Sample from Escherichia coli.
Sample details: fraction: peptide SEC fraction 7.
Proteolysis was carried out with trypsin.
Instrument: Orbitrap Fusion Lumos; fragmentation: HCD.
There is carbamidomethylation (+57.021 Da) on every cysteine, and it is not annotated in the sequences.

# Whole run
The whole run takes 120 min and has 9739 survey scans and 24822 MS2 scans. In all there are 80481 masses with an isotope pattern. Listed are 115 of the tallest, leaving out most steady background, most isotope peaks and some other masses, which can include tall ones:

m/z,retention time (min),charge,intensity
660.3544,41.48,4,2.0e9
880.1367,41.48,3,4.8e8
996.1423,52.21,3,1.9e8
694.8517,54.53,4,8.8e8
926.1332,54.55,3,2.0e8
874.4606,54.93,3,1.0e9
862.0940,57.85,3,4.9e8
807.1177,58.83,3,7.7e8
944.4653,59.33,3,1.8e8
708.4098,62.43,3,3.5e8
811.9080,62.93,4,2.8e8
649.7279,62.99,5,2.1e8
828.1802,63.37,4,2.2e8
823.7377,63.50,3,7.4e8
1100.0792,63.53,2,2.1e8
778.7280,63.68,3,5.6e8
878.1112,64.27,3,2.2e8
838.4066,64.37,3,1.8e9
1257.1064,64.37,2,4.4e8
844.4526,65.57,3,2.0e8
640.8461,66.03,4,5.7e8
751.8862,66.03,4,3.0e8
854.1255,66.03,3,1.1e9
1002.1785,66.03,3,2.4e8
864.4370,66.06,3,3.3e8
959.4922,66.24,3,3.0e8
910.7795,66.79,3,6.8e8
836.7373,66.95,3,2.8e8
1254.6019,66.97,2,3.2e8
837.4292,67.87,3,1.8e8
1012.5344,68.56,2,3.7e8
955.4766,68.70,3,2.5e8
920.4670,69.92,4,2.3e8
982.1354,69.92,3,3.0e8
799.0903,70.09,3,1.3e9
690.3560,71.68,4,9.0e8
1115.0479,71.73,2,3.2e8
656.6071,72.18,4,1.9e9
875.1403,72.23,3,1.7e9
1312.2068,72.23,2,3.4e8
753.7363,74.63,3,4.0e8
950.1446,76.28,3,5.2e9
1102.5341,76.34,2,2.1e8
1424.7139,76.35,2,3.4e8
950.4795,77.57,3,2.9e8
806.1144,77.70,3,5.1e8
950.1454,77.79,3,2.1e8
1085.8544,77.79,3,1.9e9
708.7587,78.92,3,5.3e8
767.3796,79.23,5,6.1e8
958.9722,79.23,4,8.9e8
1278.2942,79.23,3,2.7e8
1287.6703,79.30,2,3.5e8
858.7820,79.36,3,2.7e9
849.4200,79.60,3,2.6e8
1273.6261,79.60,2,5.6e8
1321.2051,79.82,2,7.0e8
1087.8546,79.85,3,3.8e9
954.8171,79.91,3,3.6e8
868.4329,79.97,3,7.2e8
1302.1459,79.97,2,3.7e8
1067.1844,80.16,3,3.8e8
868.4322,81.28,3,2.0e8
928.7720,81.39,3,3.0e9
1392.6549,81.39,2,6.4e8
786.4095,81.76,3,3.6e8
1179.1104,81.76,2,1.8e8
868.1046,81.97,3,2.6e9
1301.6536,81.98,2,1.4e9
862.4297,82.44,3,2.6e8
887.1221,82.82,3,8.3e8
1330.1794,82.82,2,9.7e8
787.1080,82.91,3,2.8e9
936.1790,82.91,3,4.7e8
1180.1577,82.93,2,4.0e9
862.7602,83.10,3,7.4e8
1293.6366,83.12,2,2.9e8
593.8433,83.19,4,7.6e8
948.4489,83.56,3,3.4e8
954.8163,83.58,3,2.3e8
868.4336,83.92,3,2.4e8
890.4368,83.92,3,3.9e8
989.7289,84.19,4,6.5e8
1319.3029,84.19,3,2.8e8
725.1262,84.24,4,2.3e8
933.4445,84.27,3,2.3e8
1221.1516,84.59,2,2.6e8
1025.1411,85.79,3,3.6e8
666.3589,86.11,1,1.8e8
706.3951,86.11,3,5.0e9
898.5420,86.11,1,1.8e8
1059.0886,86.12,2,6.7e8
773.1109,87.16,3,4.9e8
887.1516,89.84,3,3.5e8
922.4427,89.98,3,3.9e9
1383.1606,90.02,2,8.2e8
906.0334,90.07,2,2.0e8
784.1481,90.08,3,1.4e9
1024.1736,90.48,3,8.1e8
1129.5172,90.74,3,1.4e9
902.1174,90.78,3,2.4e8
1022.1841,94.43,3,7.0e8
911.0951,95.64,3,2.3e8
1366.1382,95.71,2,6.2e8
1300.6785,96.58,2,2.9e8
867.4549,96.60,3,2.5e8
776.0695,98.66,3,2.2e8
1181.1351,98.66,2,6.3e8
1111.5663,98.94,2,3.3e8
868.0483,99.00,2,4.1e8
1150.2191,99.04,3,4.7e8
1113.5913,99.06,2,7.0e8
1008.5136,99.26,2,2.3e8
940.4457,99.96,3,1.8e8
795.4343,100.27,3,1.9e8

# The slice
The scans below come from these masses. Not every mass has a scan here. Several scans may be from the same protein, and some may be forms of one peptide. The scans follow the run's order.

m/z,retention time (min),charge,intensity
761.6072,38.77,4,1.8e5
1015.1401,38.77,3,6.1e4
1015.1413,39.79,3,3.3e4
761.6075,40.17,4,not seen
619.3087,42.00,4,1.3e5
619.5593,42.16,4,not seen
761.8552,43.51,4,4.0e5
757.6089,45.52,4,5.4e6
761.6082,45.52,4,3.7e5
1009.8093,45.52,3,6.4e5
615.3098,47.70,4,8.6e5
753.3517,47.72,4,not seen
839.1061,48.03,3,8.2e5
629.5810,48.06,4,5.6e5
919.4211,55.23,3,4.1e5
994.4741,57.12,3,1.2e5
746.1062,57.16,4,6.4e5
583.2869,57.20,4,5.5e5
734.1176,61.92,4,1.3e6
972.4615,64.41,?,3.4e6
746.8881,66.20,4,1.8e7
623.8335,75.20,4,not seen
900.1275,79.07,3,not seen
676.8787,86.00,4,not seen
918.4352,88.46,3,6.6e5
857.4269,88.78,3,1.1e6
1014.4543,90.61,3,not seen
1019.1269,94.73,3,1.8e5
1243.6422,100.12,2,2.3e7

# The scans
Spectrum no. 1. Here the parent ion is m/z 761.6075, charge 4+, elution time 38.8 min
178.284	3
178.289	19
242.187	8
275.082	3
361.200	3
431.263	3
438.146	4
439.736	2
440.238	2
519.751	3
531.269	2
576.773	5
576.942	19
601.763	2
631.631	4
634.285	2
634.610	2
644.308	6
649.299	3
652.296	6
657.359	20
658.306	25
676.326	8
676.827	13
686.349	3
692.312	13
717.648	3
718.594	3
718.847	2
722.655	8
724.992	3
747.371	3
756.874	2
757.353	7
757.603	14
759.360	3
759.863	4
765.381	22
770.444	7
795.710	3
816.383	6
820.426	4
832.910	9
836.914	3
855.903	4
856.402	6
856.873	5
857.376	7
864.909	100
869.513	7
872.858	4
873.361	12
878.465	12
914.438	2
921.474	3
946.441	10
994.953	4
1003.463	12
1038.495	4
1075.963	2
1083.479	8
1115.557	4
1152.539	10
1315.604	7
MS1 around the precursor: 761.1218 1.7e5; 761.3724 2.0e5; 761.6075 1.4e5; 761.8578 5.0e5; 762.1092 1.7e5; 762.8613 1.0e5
Peak identities:
ion	m/z
y8	820.43
y9 +T	921.47
y11 +GH	1115.56
y15^2+	759.36
y16^2+ +N	816.38
y17^2+ +P	864.91
y17^3+	576.94
y18^2+ +Y	946.44
y19^2+ +N	1003.46
y20^2+ +C	1083.48
y20^3+	722.66
b6	652.30
b7 +I	765.38
b8 +I	878.47
b8^2+	439.74
b9 +C	1038.50
b9^2+	519.75
b10 +N	1152.54
b10^2+	576.77
b11 +Y	1315.60
b11^2+	658.31
y17-64^2+	832.91
y17-18^2+	855.90
y17-17^2+	856.40
y18-64^2+	914.44
y19-17^2+	994.95
b6-18	634.29
b7-18	747.37
b11-18^2+	649.30
p-17^4+	757.35
int CN	275.08
int CNY	438.15
b8^2+ isotope	440.24
p-17^4+ isotope	757.60
y15^2+ isotope	759.86
Shortlist:
* SGKYDTIICNYPNGDMVGHTGVM(ox)EAAVK: 0.90
Source protein: 2,3-bisphosphoglycerate-independent phosphoglycerate mutase (gpmI, Q8XDE9)

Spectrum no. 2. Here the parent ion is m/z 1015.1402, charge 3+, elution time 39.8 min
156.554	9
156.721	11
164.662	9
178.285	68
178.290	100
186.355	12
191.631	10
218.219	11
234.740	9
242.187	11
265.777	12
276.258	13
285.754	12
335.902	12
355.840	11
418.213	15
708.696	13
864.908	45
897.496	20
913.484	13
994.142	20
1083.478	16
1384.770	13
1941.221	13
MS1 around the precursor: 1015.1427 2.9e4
Peak identities:
ion	m/z
y17^2+	864.91
y20^2+ +CNY	1083.48
b4-18	418.21
Shortlist:
* SGKYDTIICNYPNGDM(ox)VGHTGVMEAAVK: 0.35
* SGKYDTIICNYPNGDMVGHTGVM(ox)EAAVK: 0.25
Source protein: 2,3-bisphosphoglycerate-independent phosphoglycerate mutase (gpmI, Q8XDE9), if the peptide is right

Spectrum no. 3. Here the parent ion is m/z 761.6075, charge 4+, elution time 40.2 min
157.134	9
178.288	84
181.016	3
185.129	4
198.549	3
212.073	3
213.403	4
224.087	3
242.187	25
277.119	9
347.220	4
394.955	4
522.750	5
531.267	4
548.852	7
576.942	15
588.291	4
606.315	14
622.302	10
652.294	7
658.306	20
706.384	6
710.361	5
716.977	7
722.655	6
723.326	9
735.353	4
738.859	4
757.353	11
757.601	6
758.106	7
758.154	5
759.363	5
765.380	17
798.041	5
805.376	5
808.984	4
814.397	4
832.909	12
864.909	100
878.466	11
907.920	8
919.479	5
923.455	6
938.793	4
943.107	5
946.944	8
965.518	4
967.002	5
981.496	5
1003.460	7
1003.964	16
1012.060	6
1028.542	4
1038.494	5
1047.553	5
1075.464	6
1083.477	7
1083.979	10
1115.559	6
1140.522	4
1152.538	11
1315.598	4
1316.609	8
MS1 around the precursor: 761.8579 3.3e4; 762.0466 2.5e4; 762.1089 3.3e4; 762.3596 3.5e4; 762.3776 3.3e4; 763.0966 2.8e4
Same precursor as scan 1. The peaks in common include scan 1's b11^2+, y11, y15^2+, y17^2+, y17^3+, y19^2+, y20^2+ and y20^3+.
Peak identities:
ion	m/z
y11	1115.56
y15^2+	759.36
y17^2+ +PN	864.91
y17^3+	576.94
y19^2+ +NY	1003.46
y20^2+ +C	1083.48
y20^3+	722.66
y22^3+ +II	798.04
b6	652.29
b7 +I	765.38
b8 +I	878.47
b9 +C	1038.49
b10 +N	1152.54
b11 +Y	1315.60
b11^2+	658.31
y17-64^2+	832.91
p-17^4+	757.35
p-17^4+ isotope	757.60
y19^2+ isotope	1003.96
y20^2+ isotope	1083.98
Shortlist:
* SGKYDTIICNYPNGDMVGHTGVM(ox)EAAVK: 0.85
Source protein: 2,3-bisphosphoglycerate-independent phosphoglycerate mutase (gpmI, Q8XDE9)

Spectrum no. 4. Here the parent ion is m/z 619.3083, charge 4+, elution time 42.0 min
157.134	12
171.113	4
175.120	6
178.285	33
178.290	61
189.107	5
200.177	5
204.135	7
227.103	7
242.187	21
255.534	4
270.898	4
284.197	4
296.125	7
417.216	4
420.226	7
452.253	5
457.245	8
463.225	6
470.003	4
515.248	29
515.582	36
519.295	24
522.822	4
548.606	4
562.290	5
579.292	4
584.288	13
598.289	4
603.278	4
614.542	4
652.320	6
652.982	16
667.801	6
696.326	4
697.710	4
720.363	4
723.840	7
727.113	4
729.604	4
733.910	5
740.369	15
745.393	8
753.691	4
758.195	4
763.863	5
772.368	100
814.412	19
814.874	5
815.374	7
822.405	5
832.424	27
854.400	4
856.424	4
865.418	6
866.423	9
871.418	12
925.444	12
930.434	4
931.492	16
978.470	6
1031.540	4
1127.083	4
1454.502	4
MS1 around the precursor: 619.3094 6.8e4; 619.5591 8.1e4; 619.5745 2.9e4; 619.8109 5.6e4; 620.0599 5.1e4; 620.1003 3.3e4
Peak identities:
ion	m/z
y2 +GK	204.14
y6	652.32
y8 +MF	930.43
y12^2+	723.84
y13^2+ +P	772.37
y13^3+	515.25
y15^2+ +SV	865.42
y17^2+ +PE	978.47
b4	420.23
b5 +V	519.30
b7 +PE	745.39
b8 +S	832.42
b9 +V	931.49
y13-64^2+	740.37
b8-18	814.41
b9-18^2+	457.25
int LG	171.11
int PE	227.10
int GYVP	417.22
y13^3+ isotope	515.58
Shortlist:
* KAGYVPESVPLEHHMFGMM(ox)LGK: 0.45
* KAGYVPESVPLEHHMFGM(ox)MLGK: 0.40
Source protein: Arginine--tRNA ligase (argS, Q8XCH2)

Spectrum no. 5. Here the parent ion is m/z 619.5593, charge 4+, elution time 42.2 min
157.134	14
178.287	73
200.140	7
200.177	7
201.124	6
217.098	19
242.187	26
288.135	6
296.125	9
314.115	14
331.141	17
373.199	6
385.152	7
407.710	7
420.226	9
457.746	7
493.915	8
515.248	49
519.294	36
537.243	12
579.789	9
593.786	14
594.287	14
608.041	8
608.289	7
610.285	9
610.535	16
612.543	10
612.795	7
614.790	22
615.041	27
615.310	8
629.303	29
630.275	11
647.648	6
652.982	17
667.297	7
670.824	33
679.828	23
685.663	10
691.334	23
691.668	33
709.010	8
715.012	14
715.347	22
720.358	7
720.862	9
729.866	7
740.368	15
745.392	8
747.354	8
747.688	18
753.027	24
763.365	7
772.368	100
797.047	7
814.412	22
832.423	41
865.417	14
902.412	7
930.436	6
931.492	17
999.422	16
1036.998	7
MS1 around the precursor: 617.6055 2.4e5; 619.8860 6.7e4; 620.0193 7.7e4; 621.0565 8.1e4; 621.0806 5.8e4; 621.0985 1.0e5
Peak identities:
ion	m/z
y8	930.44
y11^2+ +EHH	667.30
y13^2+ +PL	772.37
y13^3+	515.25
y15^2+ +SV	865.42
y18^3+ +VPE	685.66
b2 +KA	200.14
b4 +GY	420.23
b5 +V	519.29
b7 +PE	745.39
b7^2+	373.20
b8 +S	832.42
b9 +V	931.49
y13-64^2+	740.37
y13-18^2+	763.37
b8-18	814.41
b8-18^2+	407.71
Shortlist:
* KAGYVPESVPLEHHMFGMM(ox)LGK with an M+1 precursor: 0.30
* KAGYVPESVPLEHHMFGM(ox)MLGK with an M+1 precursor: 0.30
* KAGYVPESVPLEHHM(ox)FGMMLGK with an M+1 precursor: 0.25
Source protein: Arginine--tRNA ligase (argS, Q8XCH2)

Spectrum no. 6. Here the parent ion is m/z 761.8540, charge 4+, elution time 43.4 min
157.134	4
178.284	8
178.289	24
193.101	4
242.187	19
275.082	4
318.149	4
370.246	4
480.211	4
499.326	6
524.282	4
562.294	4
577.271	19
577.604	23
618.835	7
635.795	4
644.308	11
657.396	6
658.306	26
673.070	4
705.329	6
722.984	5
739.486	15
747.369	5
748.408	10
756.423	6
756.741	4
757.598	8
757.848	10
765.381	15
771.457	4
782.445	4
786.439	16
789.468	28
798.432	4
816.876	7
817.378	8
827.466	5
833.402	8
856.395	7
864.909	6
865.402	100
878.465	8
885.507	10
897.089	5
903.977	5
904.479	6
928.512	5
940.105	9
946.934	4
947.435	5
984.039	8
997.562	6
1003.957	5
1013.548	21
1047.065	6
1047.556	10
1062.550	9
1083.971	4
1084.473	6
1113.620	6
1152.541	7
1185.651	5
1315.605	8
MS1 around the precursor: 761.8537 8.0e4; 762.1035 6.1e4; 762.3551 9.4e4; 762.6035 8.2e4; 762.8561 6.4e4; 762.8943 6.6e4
Peak identities:
ion	m/z
y16^2+	816.88
y17^2+ +P	865.40
y17^3+	577.27
y18^2+ +Y	946.93
y19^2+ +N	1003.96
y20^2+ +C	1083.97
y20^3+	722.98
b7	765.38
b8 +I	878.47
b10 +CN	1152.54
b11 +Y	1315.61
b11^2+	658.31
y4-18	370.25
y17-64^2+	833.40
y17-18^2+	856.40
b7-18	747.37
p-17^4+	757.60
y17^3+ isotope	577.60
p-17^4+ isotope	757.85
y16^2+ isotope	817.38
y18^2+ isotope	947.44
y20^2+ isotope	1084.47
Shortlist:
* SGKYDTIICNYPN(deam)GDMVGHTGVM(ox)EAAVK: 0.25
* SGKYDTIICNYPN(deam)GDM(ox)VGHTGVMEAAVK: 0.20
Source protein: 2,3-bisphosphoglycerate-independent phosphoglycerate mutase (gpmI, Q8XDE9), if the peptide is right

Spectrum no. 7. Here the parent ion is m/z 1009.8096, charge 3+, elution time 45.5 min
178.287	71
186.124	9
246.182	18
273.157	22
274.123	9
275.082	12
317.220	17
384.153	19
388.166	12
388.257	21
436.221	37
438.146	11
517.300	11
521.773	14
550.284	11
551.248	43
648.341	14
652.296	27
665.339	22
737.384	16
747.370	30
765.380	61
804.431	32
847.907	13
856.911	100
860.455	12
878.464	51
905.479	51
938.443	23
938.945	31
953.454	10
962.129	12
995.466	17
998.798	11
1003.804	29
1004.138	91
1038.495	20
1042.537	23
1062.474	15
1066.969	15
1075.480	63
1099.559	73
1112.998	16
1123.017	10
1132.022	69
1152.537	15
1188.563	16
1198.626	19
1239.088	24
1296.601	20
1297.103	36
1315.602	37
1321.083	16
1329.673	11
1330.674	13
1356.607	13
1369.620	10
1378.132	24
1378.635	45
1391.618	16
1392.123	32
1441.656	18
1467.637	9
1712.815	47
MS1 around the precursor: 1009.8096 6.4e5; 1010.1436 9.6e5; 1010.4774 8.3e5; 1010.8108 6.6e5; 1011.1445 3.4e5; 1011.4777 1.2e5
Against scan 1, the neutral mass is about 15.99 Da lighter. The peaks in common include that scan's b6, b7, b8, b9, b10 and b11. Shifted by that mass, divided by the ion's charge: that scan's y8 to 804.43, y9 to 905.48, y11 to 1099.56, y17^2+ to 856.91, y18^2+ to 938.44.
Peak identities:
ion	m/z
y2 +VK	246.18
y3 +A	317.22
y4 +A	388.26
y5 +E	517.30
y6 +M	648.34
y8 +GV	804.43
y9 +T	905.48
y10 +H	1042.54
y10^2+	521.77
y11 +G	1099.56
y11^2+	550.28
y12 +V	1198.63
y13 +M	1329.67
y13^2+	665.34
y17	1712.82
y17^2+	856.91
y18^2+ +Y	938.44
y19^2+ +N	995.47
y20^2+ +C	1075.48
y21^2+ +I	1132.02
y22^2+ +I	1188.56
y23^2+ +T	1239.09
y24^2+ +D	1296.60
y25^2+ +Y	1378.13
b3 +SGK	273.16
b4 +Y	436.22
b5 +D	551.25
b6 +T	652.30
b7 +I	765.38
b8 +I	878.46
b9 +C	1038.50
b10 +N	1152.54
b11 +Y	1315.60
b26^2+	1391.62
y17-18^2+	847.91
y20-17^2+	1066.97
y21-18^2+	1123.02
y25-17^2+	1369.62
b7-18	747.37
b8-18	860.46
a7	737.38
p-18^3+	1003.80
p-17^3+	1004.14
int GK	186.12
int IC	274.12
int CN	275.08
int PNGD	384.15
int ICN	388.17
int CNY	438.15
y18^2+ isotope	938.95
y24^2+ isotope	1297.10
y13 isotope	1330.67
y25^2+ isotope	1378.64
b26^2+ isotope	1392.12
Shortlist:
* SGKYDTIICNYPNGDMVGHTGVMEAAVK: 0.99
Source protein: 2,3-bisphosphoglycerate-independent phosphoglycerate mutase (gpmI, Q8XDE9)

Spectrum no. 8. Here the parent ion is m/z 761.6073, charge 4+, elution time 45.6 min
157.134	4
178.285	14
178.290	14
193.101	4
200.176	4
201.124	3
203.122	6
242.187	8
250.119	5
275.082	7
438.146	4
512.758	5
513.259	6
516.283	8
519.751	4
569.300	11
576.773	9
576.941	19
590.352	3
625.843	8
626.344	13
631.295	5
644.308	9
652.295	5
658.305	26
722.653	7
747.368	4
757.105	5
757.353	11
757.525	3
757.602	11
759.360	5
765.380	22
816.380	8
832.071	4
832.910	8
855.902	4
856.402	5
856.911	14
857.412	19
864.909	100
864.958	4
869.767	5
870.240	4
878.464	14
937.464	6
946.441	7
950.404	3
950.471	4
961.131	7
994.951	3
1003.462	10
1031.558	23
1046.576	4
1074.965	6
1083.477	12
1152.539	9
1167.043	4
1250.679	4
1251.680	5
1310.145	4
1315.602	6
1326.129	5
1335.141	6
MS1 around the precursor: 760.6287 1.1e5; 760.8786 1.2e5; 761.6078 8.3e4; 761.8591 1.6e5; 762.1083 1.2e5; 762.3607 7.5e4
The same precursor as scan 1, but 7 min later. The peaks in common include scan 1's y15^2+, y16^2+, y17^2+, y17^3+, y18^2+, y19^2+, y20^2+ and y20^3+.
Peak identities:
ion	m/z
y15^2+	759.36
y16^2+ +N	816.38
y17^2+ +P	864.91
y17^3+	576.94
y18^2+ +Y	946.44
y18^3+	631.30
y19^2+ +N	1003.46
y20^2+ +C	1083.48
y20^3+	722.65
b6	652.30
b7 +I	765.38
b8 +I	878.46
b9^2+ +C	519.75
b10 +N	1152.54
b10^2+	576.77
b11 +Y	1315.60
b11^2+	658.31
y17-64^2+	832.91
y17-18^2+	855.90
y17-17^2+	856.40
y19-17^2+	994.95
y20-17^2+	1074.97
b7-18	747.37
p-18^4+	757.11
p-17^4+	757.35
int CN	275.08
int CNY	438.15
p-17^4+ isotope	757.60
Shortlist:
* SGKYDTIICNYPNGDMVGHTGVM(ox)EAAVK: 0.50
* SGKYDTIICNYPNGDM(ox)VGHTGVMEAAVK: 0.40
Source protein: 2,3-bisphosphoglycerate-independent phosphoglycerate mutase (gpmI, Q8XDE9)

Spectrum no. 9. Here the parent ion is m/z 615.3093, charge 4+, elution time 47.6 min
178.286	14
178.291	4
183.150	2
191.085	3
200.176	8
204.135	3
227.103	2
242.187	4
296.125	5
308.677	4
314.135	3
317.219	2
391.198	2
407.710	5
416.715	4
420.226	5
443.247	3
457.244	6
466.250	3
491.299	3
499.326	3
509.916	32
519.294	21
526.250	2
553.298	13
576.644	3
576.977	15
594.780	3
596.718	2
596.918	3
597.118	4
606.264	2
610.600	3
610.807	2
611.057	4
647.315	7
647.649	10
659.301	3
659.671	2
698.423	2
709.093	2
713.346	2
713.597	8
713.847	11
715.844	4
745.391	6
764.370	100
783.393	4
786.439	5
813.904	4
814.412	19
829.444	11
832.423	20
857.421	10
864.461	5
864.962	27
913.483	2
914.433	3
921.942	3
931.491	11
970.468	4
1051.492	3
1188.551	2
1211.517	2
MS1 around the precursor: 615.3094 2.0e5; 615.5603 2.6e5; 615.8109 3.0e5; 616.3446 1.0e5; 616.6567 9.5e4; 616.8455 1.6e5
Peak identities:
ion	m/z
y2 +GK	204.14
y3 +L	317.22
y7	783.39
y8 +M	914.43
y9 +H	1051.49
y9^2+	526.25
y10 +H	1188.55
y10^2+	594.78
y11^2+ +E	659.30
y12^2+ +L	715.84
y13^2+ +P	764.37
y13^3+	509.92
y14^2+ +V	813.90
y15^2+ +S	857.42
y16^2+ +E	921.94
y17^2+ +P	970.47
y17^3+	647.32
b4	420.23
b5 +V	519.29
b6^2+ +P	308.68
b7 +E	745.39
b8 +S	832.42
b8^2+	416.72
b9 +V	931.49
b9^2+	466.25
b8-18	814.41
b8-18^2+	407.71
b9-18	913.48
b9-18^2+	457.24
a5	491.30
p-18^4+	610.81
p-17^4+	611.06
int PE	227.10
int PES-18	296.13
int PES	314.14
int AGYV	391.20
y17^3+ isotope	647.65
Shortlist:
* KAGYVPESVPLEHHMFGMMLGK: 0.99
Source protein: Arginine--tRNA ligase (argS, Q8XCH2)

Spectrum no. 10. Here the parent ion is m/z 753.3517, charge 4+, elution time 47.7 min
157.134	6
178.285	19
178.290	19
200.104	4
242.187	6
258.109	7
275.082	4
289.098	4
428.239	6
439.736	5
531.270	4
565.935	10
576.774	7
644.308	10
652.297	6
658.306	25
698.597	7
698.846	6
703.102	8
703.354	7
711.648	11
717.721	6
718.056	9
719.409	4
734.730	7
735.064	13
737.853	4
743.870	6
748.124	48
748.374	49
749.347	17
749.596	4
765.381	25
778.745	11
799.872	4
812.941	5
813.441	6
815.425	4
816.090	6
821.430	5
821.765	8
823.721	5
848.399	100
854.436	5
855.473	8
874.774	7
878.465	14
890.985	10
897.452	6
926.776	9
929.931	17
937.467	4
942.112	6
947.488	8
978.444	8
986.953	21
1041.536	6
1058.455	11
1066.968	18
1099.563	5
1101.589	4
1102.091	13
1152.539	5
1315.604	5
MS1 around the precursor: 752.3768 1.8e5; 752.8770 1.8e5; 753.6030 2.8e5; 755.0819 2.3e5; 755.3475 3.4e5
Peak identities:
ion	m/z
y11	1099.56
y16^2+	799.87
y17^2+ +P	848.40
y17^3+	565.94
y18^2+ +Y	929.93
y19^2+ +N	986.95
y20^2+ +C	1066.97
y20^3+	711.65
y21^3+ +I	749.35
b6	652.30
b7 +I	765.38
b8 +I	878.47
b8^2+	439.74
b10 +CN	1152.54
b10^2+	576.77
b11 +Y	1315.60
b11^2+	658.31
y19-17^2+	978.44
y20-17^2+	1058.46
int CN	275.08
Shortlist:
* SGKYDTIICNYPN(-nh3)GDMVGHTGVMEAAVK: 0.35
Source protein: 2,3-bisphosphoglycerate-independent phosphoglycerate mutase (gpmI, Q8XDE9), if the peptide is right

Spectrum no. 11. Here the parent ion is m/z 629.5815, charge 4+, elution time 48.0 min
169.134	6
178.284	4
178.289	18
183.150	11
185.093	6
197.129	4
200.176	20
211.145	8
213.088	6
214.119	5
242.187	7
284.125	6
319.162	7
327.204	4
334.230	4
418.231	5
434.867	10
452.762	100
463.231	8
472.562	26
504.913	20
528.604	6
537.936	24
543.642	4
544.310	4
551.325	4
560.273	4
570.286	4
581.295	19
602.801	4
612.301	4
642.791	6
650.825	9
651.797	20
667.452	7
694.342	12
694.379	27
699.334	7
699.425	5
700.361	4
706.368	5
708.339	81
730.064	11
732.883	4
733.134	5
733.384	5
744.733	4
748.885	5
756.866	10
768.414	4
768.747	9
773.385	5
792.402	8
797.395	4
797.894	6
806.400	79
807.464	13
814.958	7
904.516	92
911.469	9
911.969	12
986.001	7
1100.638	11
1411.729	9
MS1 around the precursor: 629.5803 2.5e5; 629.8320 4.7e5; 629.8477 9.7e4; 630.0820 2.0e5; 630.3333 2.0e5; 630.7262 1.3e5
Peak identities:
ion	m/z
y3 +GDK	319.16
y4 +V	418.23
y5 +Y	581.30
y6 +I	694.38
y7 +L	807.46
y8 +P	904.52
y8^2+	452.76
y10 +PV	1100.64
y21^3+	744.73
y22^3+ +A	768.41
b2 +DP	213.09
b3 +A	284.13
b13^2+	651.80
b13^3+	434.87
b14^2+ +L	708.34
b14^3+	472.56
b15^2+ +P	756.87
b15^3+	504.91
b16^2+ +V	806.40
b16^3+	537.94
b17^3+ +P	570.29
b18^2+ +L	911.47
b13-18^2+	642.79
b14-18^2+	699.33
b16-18^2+	797.40
b16-17^2+	797.89
a2	185.09
int PV-28	169.13
int LP-28	183.15
int PV	197.13
int LP	211.15
y22^3+ isotope	768.75
b18^2+ isotope	911.97
Shortlist:
* DPATGQAHTAHTNLPVPLIYVGDK: 0.90
Source protein: 2,3-bisphosphoglycerate-independent phosphoglycerate mutase (gpmI, Q8XDE9)

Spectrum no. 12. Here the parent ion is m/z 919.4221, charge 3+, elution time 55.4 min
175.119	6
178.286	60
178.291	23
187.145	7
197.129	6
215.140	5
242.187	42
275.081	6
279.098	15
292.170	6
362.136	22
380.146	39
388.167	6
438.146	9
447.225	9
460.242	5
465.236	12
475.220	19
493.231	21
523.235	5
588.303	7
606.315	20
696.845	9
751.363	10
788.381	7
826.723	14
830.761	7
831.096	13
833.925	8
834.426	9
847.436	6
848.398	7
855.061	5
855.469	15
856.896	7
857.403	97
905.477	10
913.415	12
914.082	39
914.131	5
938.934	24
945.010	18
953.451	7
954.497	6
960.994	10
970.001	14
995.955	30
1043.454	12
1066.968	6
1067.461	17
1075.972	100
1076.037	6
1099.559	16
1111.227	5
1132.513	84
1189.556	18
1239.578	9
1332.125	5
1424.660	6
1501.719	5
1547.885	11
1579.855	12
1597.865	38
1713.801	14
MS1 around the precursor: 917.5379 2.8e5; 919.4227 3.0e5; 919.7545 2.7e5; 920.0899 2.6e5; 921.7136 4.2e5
Peak identities:
ion	m/z
y9	905.48
y11 +GH	1099.56
y15	1501.72
y15^2+	751.36
y17 +PN(deam)	1713.80
y17^2+	857.40
y18^2+ +Y	938.93
y19^2+ +N	995.96
y20^2+ +C	1075.97
y21^2+ +I	1132.51
y23^2+ +TI	1239.58
y23^3+	826.72
b2 +YD	279.10
b3 +T	380.15
b4 +I	493.23
b5 +I	606.32
b8 +CNY	1043.45
y17-18^2+	848.40
y20-18^2+	1066.97
y20-17^2+	1067.46
b3-18	362.14
b4-18	475.22
b5-18	588.30
a4	465.24
p-18^3+	913.42
int TI-28	187.15
int TI-18	197.13
int TI	215.14
int CN	275.08
int ICN	388.17
int CNY	438.15
Shortlist:
* YDTIICNYPN(deam)GDMVGHTGVMEAAVK: 0.90
Source protein: 2,3-bisphosphoglycerate-independent phosphoglycerate mutase (gpmI, Q8XDE9)

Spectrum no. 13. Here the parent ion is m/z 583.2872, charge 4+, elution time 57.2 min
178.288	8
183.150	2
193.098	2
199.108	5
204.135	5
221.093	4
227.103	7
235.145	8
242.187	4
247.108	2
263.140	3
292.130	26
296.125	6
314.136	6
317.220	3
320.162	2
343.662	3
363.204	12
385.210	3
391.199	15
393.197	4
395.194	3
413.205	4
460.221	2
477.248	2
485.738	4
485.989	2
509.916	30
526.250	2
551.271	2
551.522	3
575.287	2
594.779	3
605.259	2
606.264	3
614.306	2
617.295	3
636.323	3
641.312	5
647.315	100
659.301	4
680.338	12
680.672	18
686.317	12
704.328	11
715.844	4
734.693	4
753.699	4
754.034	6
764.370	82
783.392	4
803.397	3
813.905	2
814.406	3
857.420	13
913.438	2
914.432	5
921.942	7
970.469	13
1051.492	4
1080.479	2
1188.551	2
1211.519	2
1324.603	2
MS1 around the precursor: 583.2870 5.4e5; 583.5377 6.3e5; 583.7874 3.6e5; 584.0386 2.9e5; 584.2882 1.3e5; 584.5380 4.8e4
Against scan 9, this peptide measures about 128.09 Da lighter. The peaks in common include scan 9's y12^2+, y13^2+, y13^3+, y14^2+, y15^2+, y16^2+, y17^2+ and y17^3+. Shifted by that mass: scan 9's b4 to 292.13 (b3 here), b5 to 391.20 (b4 here), b7 to 617.30 (b6 here), b8 to 704.33 (b7 here), b9 to 803.40 (b8 here).
Peak identities:
ion	m/z
y2 +GK	204.14
y3 +L	317.22
y6 +GMM	636.32
y7 +F	783.39
y8 +M	914.43
y9 +H	1051.49
y9^2+	526.25
y10 +H	1188.55
y10^2+	594.78
y11^2+ +E	659.30
y12^2+ +L	715.84
y13^2+ +P	764.37
y13^3+	509.92
y14^2+ +V	813.91
y15^2+ +S	857.42
y16^2+ +E	921.94
y17^2+ +P	970.47
y17^3+	647.32
y18^3+ +V	680.34
y19^3+ +Y	734.69
y19^4+	551.27
y20^3+ +G	753.70
b3 +AGY	292.13
b4 +V	391.20
b6 +PE	617.30
b7 +S	704.33
b8 +V	803.40
b7-18	686.32
a4	363.20
int GY-28	193.10
int PE-28	199.11
int GY	221.09
int PE	227.10
int YV-28	235.15
int YV	263.14
int PES-18	296.13
int PES	314.14
int GYV	320.16
int VPES	413.21
int PLEH	477.25
int PLEHH	614.31
y19^4+ isotope	551.52
y18^3+ isotope	680.67
y20^3+ isotope	754.03
y14^2+ isotope	814.41
Shortlist:
* AGYVPESVPLEHHMFGMMLGK: 0.99
Source protein: Arginine--tRNA ligase (argS, Q8XCH2)

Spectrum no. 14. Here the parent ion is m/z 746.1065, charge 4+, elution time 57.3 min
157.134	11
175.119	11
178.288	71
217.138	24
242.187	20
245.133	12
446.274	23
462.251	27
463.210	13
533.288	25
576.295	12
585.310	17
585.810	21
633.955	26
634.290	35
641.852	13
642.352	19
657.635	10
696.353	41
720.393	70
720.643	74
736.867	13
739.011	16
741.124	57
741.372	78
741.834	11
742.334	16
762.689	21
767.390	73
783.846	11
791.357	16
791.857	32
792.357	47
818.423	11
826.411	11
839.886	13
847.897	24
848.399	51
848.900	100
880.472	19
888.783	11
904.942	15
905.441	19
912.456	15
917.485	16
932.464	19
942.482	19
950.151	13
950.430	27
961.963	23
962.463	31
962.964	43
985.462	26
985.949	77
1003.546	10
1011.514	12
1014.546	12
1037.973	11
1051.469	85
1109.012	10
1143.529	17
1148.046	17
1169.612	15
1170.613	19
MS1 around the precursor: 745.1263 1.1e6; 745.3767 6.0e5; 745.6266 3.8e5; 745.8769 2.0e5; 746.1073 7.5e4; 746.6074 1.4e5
Peak identities:
ion	m/z
y1 +R	175.12
y4 +GMV	462.25
y5 +A	533.29
y6 +Y	696.35
y7 +A	767.39
y8 +I	880.47
y9 +M	1011.51
b16^2+	950.43
b16^3+	633.96
b17^2+ +A	985.95
b17^3+	657.64
b18^2+ +M	1051.47
b19^3+ +I	739.01
b20^2+ +A	1143.53
b20^3+	762.69
b16^3+ isotope	634.29
Shortlist:
* RGEVFYARPEFCTDNGAMIAYAGMVR: 0.90
Source protein: tRNA N6-adenosine threonylcarbamoyltransferase (tsaD, Q8XBK3)

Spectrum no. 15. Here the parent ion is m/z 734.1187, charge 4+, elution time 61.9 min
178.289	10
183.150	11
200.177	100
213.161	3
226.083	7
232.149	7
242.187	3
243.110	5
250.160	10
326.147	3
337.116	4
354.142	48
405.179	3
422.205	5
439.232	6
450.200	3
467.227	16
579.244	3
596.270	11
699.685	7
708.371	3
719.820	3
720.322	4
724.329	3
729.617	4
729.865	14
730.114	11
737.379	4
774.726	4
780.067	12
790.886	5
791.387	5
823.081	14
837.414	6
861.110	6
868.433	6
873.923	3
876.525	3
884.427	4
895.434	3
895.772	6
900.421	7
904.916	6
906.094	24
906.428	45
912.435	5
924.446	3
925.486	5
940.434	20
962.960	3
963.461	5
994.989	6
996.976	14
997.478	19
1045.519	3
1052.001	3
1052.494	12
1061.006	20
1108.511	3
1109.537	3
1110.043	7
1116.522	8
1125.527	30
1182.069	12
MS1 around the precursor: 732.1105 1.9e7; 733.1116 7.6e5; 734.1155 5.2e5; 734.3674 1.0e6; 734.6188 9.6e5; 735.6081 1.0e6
Peak identities: no assignments
Shortlist: no confident match

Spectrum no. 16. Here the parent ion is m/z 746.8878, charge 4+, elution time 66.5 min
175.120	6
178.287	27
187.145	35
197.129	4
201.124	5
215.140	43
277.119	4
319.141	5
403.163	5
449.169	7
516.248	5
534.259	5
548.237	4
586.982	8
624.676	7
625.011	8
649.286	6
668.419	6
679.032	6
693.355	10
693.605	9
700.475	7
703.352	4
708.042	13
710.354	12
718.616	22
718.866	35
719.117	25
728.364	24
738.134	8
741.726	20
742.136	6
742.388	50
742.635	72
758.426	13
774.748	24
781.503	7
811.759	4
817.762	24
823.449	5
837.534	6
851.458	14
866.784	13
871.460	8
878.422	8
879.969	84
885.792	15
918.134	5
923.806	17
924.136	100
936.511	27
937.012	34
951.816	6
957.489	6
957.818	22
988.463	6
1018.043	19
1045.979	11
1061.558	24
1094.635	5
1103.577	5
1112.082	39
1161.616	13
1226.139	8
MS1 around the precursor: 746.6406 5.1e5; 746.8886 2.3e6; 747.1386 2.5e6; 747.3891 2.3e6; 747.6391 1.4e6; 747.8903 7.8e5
Peak identities:
ion	m/z
y1 +R	175.12
y6	700.48
y7 +H	837.53
y9 +QE	1094.64
y13^2+	758.43
y15^2+ +GE	851.46
y16^2+ +G	879.97
y16^3+	586.98
y17^2+ +I	936.51
y17^3+	624.68
y18^2+ +Y	1018.04
y18^3+	679.03
y19^2+ +S	1061.56
y19^3+	708.04
y20^2+ +T	1112.08
y20^3+	741.73
y21^2+ +V	1161.62
y21^3+	774.75
y22^2+ +E	1226.14
y22^3+	817.76
y23^3+ +F	866.78
y24^3+ +G	885.79
y25^3+ +N	923.81
y26^3+ +T	957.49
b2 +LT	215.14
y16-17^2+	871.46
y20-17^2+	1103.58
b2-18	197.13
b5-17	516.25
a2	187.15
p-18^4+	742.14
p-17^4+	742.39
int VT	201.12
int FE	277.12
int NGF	319.14
y17^3+ isotope	625.01
p-17^4+ isotope	742.64
y25^3+ isotope	924.14
y17^2+ isotope	937.01
y26^3+ isotope	957.82
Shortlist:
* LTNGFEVTSYIGGEGHNLQEHSVILIR with an M+1 precursor: 0.90
Source protein: Small ribosomal subunit protein uS12 (rpsL, P0A7S5)

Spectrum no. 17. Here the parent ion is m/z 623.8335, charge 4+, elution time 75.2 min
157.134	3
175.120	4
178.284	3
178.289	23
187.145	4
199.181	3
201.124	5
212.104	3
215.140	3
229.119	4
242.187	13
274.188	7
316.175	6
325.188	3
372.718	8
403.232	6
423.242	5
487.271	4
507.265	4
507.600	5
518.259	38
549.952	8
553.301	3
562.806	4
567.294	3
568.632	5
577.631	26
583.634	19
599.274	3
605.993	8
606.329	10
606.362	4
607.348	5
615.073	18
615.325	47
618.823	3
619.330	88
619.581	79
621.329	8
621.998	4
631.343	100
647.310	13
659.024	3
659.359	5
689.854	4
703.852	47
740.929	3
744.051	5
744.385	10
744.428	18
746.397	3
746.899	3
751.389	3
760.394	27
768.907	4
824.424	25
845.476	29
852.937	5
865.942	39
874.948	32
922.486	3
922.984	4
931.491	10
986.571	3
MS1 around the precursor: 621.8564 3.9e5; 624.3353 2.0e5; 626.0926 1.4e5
Peak identities:
ion	m/z
y1 +R	175.12
y2 +V	274.19
y3 +E	403.23
y4 +D	518.26
y5 +L	631.34
y5^2+	316.18
y6 +I	744.43
y6^2+	372.72
y7 +T	845.48
y7^2+	423.24
y8^2+ +Q	487.27
b2 +DL	229.12
b11^2+	647.31
b12^2+ +L	703.85
b13^2+ +L	760.39
b13^3+	507.27
b14^2+ +Q	824.42
b14^3+	549.95
b15^2+ +T	874.95
b15^3+	583.63
b16^2+ +I	931.49
b16^3+	621.33
b17^3+ +L	659.02
b13-18^2+	751.39
b15-18^2+	865.94
b16-18^2+	922.49
b16-17^2+	922.98
a2	201.12
p-18^4+	619.33
p-17^4+	619.58
int TI-28	187.15
int TI	215.14
b13^3+ isotope	507.60
b17^3+ isotope	659.36
Shortlist:
* DLEKEQQHDGLLLQTILDEVR: 0.99
Source protein: Bacterial non-heme ferritin-like protein (ftnB, P0A9A4)

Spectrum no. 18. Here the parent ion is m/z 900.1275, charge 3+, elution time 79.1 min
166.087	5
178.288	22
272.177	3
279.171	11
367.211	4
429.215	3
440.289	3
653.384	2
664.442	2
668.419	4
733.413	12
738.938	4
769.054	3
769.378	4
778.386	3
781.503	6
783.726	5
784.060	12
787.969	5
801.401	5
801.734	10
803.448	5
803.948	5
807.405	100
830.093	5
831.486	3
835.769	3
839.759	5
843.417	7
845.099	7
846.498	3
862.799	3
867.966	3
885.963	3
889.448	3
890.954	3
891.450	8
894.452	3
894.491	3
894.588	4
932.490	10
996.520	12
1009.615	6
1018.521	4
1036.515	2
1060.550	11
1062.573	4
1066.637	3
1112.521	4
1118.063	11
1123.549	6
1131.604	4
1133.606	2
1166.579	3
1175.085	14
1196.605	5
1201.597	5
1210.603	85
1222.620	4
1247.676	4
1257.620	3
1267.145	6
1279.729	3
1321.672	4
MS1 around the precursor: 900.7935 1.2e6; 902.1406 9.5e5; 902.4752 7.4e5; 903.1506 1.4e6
Peak identities:
ion	m/z
y1 +F	166.09
y2 +I	279.17
b6	668.42
b7 +I	781.50
b8 +L	894.59
b9 +D	1009.62
b10 +G	1066.64
b14^2+	803.45
b15^2+ +E	867.97
b16^2+ +E	932.49
b17^2+ +Q	996.52
b18^2+ +Q	1060.55
b19^2+ +D	1118.06
b20^2+ +N	1175.09
b21^2+ +A	1210.60
b22^2+ +I	1267.15
b20-17^2+	1166.58
b21-18^2+	1201.60
p-17^3+	894.45
b14^2+ isotope	803.95
Shortlist:
* KPMVLVILDGYGYREEQQDNAIF: 0.99
Source protein: 2,3-bisphosphoglycerate-independent phosphoglycerate mutase (gpmI, Q8XDE9)

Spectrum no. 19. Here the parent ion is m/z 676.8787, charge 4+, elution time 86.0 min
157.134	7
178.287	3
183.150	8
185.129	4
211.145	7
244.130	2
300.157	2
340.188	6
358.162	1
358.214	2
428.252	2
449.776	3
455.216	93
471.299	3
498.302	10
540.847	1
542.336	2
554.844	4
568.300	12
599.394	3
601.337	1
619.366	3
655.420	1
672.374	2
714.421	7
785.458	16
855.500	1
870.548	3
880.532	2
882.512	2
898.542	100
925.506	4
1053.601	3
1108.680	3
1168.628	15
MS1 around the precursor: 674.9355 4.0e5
Peak identities: no assignments
Shortlist: unassigned

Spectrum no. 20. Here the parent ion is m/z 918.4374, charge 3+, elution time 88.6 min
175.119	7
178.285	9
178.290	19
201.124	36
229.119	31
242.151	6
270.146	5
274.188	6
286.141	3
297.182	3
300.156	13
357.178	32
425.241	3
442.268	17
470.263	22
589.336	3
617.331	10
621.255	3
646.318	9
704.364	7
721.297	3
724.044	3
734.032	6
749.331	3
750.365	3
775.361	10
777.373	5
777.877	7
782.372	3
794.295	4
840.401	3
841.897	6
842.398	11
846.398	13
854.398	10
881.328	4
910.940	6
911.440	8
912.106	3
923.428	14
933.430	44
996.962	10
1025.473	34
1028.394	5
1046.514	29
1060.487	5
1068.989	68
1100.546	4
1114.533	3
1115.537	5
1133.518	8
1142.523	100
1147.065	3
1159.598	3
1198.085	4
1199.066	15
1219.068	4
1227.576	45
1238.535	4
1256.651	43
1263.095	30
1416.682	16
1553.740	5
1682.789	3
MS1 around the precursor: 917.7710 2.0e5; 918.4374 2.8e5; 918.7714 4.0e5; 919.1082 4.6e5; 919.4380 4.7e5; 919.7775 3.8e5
Peak identities:
ion	m/z
y1 +R	175.12
y2 +V	274.19
y5 +NEE	646.32
y6 +E	775.36
y7 +A	846.40
y8 +S	933.43
y9 +L	1046.51
y10 +I	1159.60
y11 +P	1256.65
y12 +C	1416.68
y13 +H	1553.74
y13^2+	777.37
y14 +E	1682.79
y14^2+	841.90
y15^2+ +Y	923.43
y16^2+ +F	996.96
y17^2+ +G	1025.47
y18^2+ +S	1068.99
y19^2+ +F	1142.52
y20^2+ +L	1199.07
y21^2+ +G	1227.58
y22^2+ +A	1263.10
y22^3+	842.40
b2 +DL	229.12
b3 +A	300.16
b4 +G	357.18
b5 +L	470.26
b6 +F	617.33
b7 +S	704.36
b13^2+	749.33
b15^2+ +PI	854.40
b16^2+ +L	910.94
y19-18^2+	1133.52
y21-17^2+	1219.07
a2	201.12
a5	442.27
a6	589.34
int LAG	242.15
y13^2+ isotope	777.88
b16^2+ isotope	911.44
Shortlist:
* DLAGLFSGFYEHCPILSAENEEVR: 0.99
Source protein: Arginine--tRNA ligase (argS, Q8XCH2)

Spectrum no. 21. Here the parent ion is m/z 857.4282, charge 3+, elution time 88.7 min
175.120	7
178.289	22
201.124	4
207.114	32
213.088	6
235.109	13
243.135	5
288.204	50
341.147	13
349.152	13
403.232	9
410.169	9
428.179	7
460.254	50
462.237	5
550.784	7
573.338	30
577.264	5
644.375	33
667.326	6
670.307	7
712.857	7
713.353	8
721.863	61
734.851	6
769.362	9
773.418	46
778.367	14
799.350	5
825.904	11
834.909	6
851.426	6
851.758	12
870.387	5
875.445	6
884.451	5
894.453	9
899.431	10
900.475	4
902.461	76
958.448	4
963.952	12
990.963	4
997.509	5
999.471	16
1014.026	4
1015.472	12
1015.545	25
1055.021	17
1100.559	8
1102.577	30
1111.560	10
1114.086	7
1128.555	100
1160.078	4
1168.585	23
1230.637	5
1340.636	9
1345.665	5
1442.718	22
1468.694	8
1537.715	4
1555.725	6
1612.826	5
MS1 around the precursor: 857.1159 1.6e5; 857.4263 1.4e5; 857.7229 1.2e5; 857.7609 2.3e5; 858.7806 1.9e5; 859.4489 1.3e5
Peak identities:
ion	m/z
y1 +R	175.12
y2 +L	288.20
y3 +D	403.23
y4 +G	460.25
y5 +L	573.34
y6 +A	644.38
y7 +E	773.42
y8 +E	902.46
y9 +L	1015.55
y10 +S	1102.58
y11 +Q	1230.64
y12 +D	1345.67
y13 +P	1442.72
y13^2+	721.86
y15 +GL	1612.83
y16^2+ +H	875.45
y18^2+ +LM	997.51
y19^2+ +D	1055.02
y20^2+ +L	1111.56
y21^2+ +N	1168.59
b2 +SF	235.11
b3 +N	349.15
b4 +L	462.24
b5 +D	577.26
b8 +LMH	958.45
b9 +G	1015.47
b10 +L	1128.56
b12 +PD	1340.64
b13 +Q	1468.69
b13^2+	734.85
b14 +S	1555.73
b14^2+	778.37
b15^2+ +L	834.91
b16^2+ +E	899.43
b17^2+ +E	963.95
b18^2+ +A	999.47
y8-18	884.45
y13-18^2+	712.86
y13-17^2+	713.35
y21-17^2+	1160.08
b14-18	1537.72
b14-18^2+	769.36
b15-18^2+	825.90
b18-17^2+	990.96
a2	207.11
a10	1100.56
p-18^3+	851.43
p-17^3+	851.76
int SL	201.12
int PD	213.09
int LE	243.14
int PDQ	341.15
int PDQS	428.18
int PDQSLE	670.31
Shortlist:
* SFNLDLMHGLPDQSLEEALGDLR: 0.99
Source protein: Heme chaperone HemW (hemW, P52062)

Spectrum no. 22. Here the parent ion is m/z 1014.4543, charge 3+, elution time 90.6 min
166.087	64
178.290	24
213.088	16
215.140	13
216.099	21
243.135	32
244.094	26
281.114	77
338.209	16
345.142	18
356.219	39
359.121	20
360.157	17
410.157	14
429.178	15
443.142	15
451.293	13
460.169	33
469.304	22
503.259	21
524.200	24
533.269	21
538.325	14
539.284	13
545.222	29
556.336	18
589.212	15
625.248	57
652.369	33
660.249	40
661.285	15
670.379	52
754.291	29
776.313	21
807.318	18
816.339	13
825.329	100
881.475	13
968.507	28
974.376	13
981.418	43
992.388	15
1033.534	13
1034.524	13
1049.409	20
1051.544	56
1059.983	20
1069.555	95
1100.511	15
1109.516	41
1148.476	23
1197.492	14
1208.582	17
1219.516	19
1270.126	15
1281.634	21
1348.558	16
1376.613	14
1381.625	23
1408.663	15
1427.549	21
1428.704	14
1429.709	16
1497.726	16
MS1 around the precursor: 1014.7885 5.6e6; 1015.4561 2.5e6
Peak identities:
ion	m/z
y1 +F	166.09
y2 +D	281.11
y3 +E	410.16
y4 +N	524.20
y5 +T	625.25
y6 +E	754.29
y7 +A	825.33
y9 +GV	981.42
y11 +SE	1197.49
y13 +DD	1427.55
b2 +EL	243.14
b3 +L	356.22
b4 +L	469.30
b5 +S	556.34
b6 +N	670.38
b8 +PN	881.48
b9 +S	968.51
b10 +T	1069.56
b12 +PD	1281.63
b13 +F	1428.70
y7-18	807.32
b3-18	338.21
b4-18	451.29
b5-18	538.33
b6-18	652.37
b10-18	1051.54
b14-18	1497.73
a2	215.14
int PD	213.09
int TN	216.10
int NE	244.09
int ETN	345.14
int NED	359.12
int PDF	360.16
int TNED	460.17
int PDFSVD	661.29
b13 isotope	1429.71
Shortlist:
* ELLLSNPNSTPDFSVDDSEGVAETNEDF: 0.99
Source protein: Protein RecA (recA, P0A7G8)

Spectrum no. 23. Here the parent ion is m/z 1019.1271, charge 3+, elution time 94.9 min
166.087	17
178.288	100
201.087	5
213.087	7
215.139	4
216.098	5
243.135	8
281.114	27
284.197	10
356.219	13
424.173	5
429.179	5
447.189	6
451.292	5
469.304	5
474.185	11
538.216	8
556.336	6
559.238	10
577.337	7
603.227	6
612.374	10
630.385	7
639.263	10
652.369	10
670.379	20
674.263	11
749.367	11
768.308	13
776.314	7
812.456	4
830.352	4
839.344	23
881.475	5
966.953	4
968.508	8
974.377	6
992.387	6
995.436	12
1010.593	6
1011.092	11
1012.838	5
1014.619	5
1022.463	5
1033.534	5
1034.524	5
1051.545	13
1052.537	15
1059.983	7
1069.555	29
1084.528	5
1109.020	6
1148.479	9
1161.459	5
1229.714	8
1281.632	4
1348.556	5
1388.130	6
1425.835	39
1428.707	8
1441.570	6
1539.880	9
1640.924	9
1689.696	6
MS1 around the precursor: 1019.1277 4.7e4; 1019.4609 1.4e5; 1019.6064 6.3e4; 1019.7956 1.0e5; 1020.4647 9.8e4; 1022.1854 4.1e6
Against scan 22, the neutral mass is about 14.02 Da heavier. Recurring here: scan 22's b6, b8, b9, b10, b12, b13, y1 and y2. Shifted by that mass: that scan's y3 to 424.17, y4 to 538.22, y5 to 639.26, y6 to 768.31, y7 to 839.34.
Peak identities:
ion	m/z
y1 +F	166.09
y2 +D	281.11
y3 +E(me)	424.17
y4 +N	538.22
y5 +T	639.26
y6 +E	768.31
y7 +A	839.34
y9 +GV	995.44
y13	1441.57
b2 +EL	243.14
b3 +L	356.22
b4 +L	469.30
b5 +S	556.34
b6 +N	670.38
b8 +PN	881.48
b9 +S	968.51
b10 +T	1069.56
b12 +PD	1281.63
b13 +F	1428.71
b4-18	451.29
b6-18	652.37
b10-18	1051.55
b10-17	1052.54
a2	215.14
int AE	201.09
int PD	213.09
int TN	216.10
int PDFS	447.19
int TNE(me)D	474.19
Shortlist:
* ELLLSNPNSTPDFSVDDSEGVAETNE(me)DF: 0.90
Source protein: Protein RecA (recA, P0A7G8)

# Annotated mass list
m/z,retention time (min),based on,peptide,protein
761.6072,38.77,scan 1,SGKYDTIICNYPNGDMVGHTGVM(ox)EAAVK,gpmI
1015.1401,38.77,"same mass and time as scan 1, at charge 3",SGKYDTIICNYPNGDMVGHTGVM(ox)EAAVK,gpmI
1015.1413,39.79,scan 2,SGKYDTIICNYPNGDM(ox)VGHTGVMEAAVK (only a guess),"gpmI, if the peptide is right"
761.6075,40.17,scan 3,SGKYDTIICNYPNGDMVGHTGVM(ox)EAAVK,gpmI
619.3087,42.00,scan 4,KAGYVPESVPLEHHMFGMM(ox)LGK (site uncertain),argS
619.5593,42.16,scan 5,KAGYVPESVPLEHHMFGMM(ox)LGK with an M+1 precursor (site uncertain),argS
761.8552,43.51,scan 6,SGKYDTIICNYPN(deam)GDMVGHTGVM(ox)EAAVK (only a guess),"gpmI, if the peptide is right"
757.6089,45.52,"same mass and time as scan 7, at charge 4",SGKYDTIICNYPNGDMVGHTGVMEAAVK,gpmI
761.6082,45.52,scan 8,SGKYDTIICNYPNGDMVGHTGVM(ox)EAAVK (site uncertain),gpmI
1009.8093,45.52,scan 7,SGKYDTIICNYPNGDMVGHTGVMEAAVK,gpmI
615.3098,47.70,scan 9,KAGYVPESVPLEHHMFGMMLGK,argS
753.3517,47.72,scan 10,SGKYDTIICNYPN(-nh3)GDMVGHTGVMEAAVK (only a guess),"gpmI, if the peptide is right"
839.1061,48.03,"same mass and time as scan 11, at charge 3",DPATGQAHTAHTNLPVPLIYVGDK,gpmI
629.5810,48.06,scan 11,DPATGQAHTAHTNLPVPLIYVGDK,gpmI
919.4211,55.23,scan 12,YDTIICNYPN(deam)GDMVGHTGVMEAAVK,gpmI
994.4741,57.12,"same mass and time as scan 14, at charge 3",RGEVFYARPEFCTDNGAMIAYAGMVR,tsaD
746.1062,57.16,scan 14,RGEVFYARPEFCTDNGAMIAYAGMVR,tsaD
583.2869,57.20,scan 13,AGYVPESVPLEHHMFGMMLGK,argS
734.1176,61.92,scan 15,unknown,-
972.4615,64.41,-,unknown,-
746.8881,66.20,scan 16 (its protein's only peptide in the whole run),LTNGFEVTSYIGGEGHNLQEHSVILIR with an M+1 precursor,rpsL (rests on one peptide)
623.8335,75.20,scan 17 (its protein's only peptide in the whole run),DLEKEQQHDGLLLQTILDEVR,ftnB (rests on one peptide)
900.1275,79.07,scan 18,KPMVLVILDGYGYREEQQDNAIF,gpmI
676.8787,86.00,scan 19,unknown,-
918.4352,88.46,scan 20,DLAGLFSGFYEHCPILSAENEEVR,argS
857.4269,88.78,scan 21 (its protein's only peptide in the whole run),SFNLDLMHGLPDQSLEEALGDLR,hemW (rests on one peptide)
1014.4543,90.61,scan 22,ELLLSNPNSTPDFSVDDSEGVAETNEDF,recA
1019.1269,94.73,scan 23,ELLLSNPNSTPDFSVDDSEGVAETNE(me)DF,recA
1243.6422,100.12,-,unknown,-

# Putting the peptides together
- Scans 1, 3, 7, 8, 11, 12 and 18: 4 peptides of 2,3-bisphosphoglycerate-independent phosphoglycerate mutase (gpmI, Q8XDE9). These scans cover residues 6-28, 389-416 and 453-476 of its 514 residues. Scans 2, 6 and 10 may belong here too.
- Scans 4, 5, 9, 13 and 20: 3 peptides of Arginine--tRNA ligase (argS, Q8XCH2). These scans cover residues 354-375 and 525-548 of its 577 residues.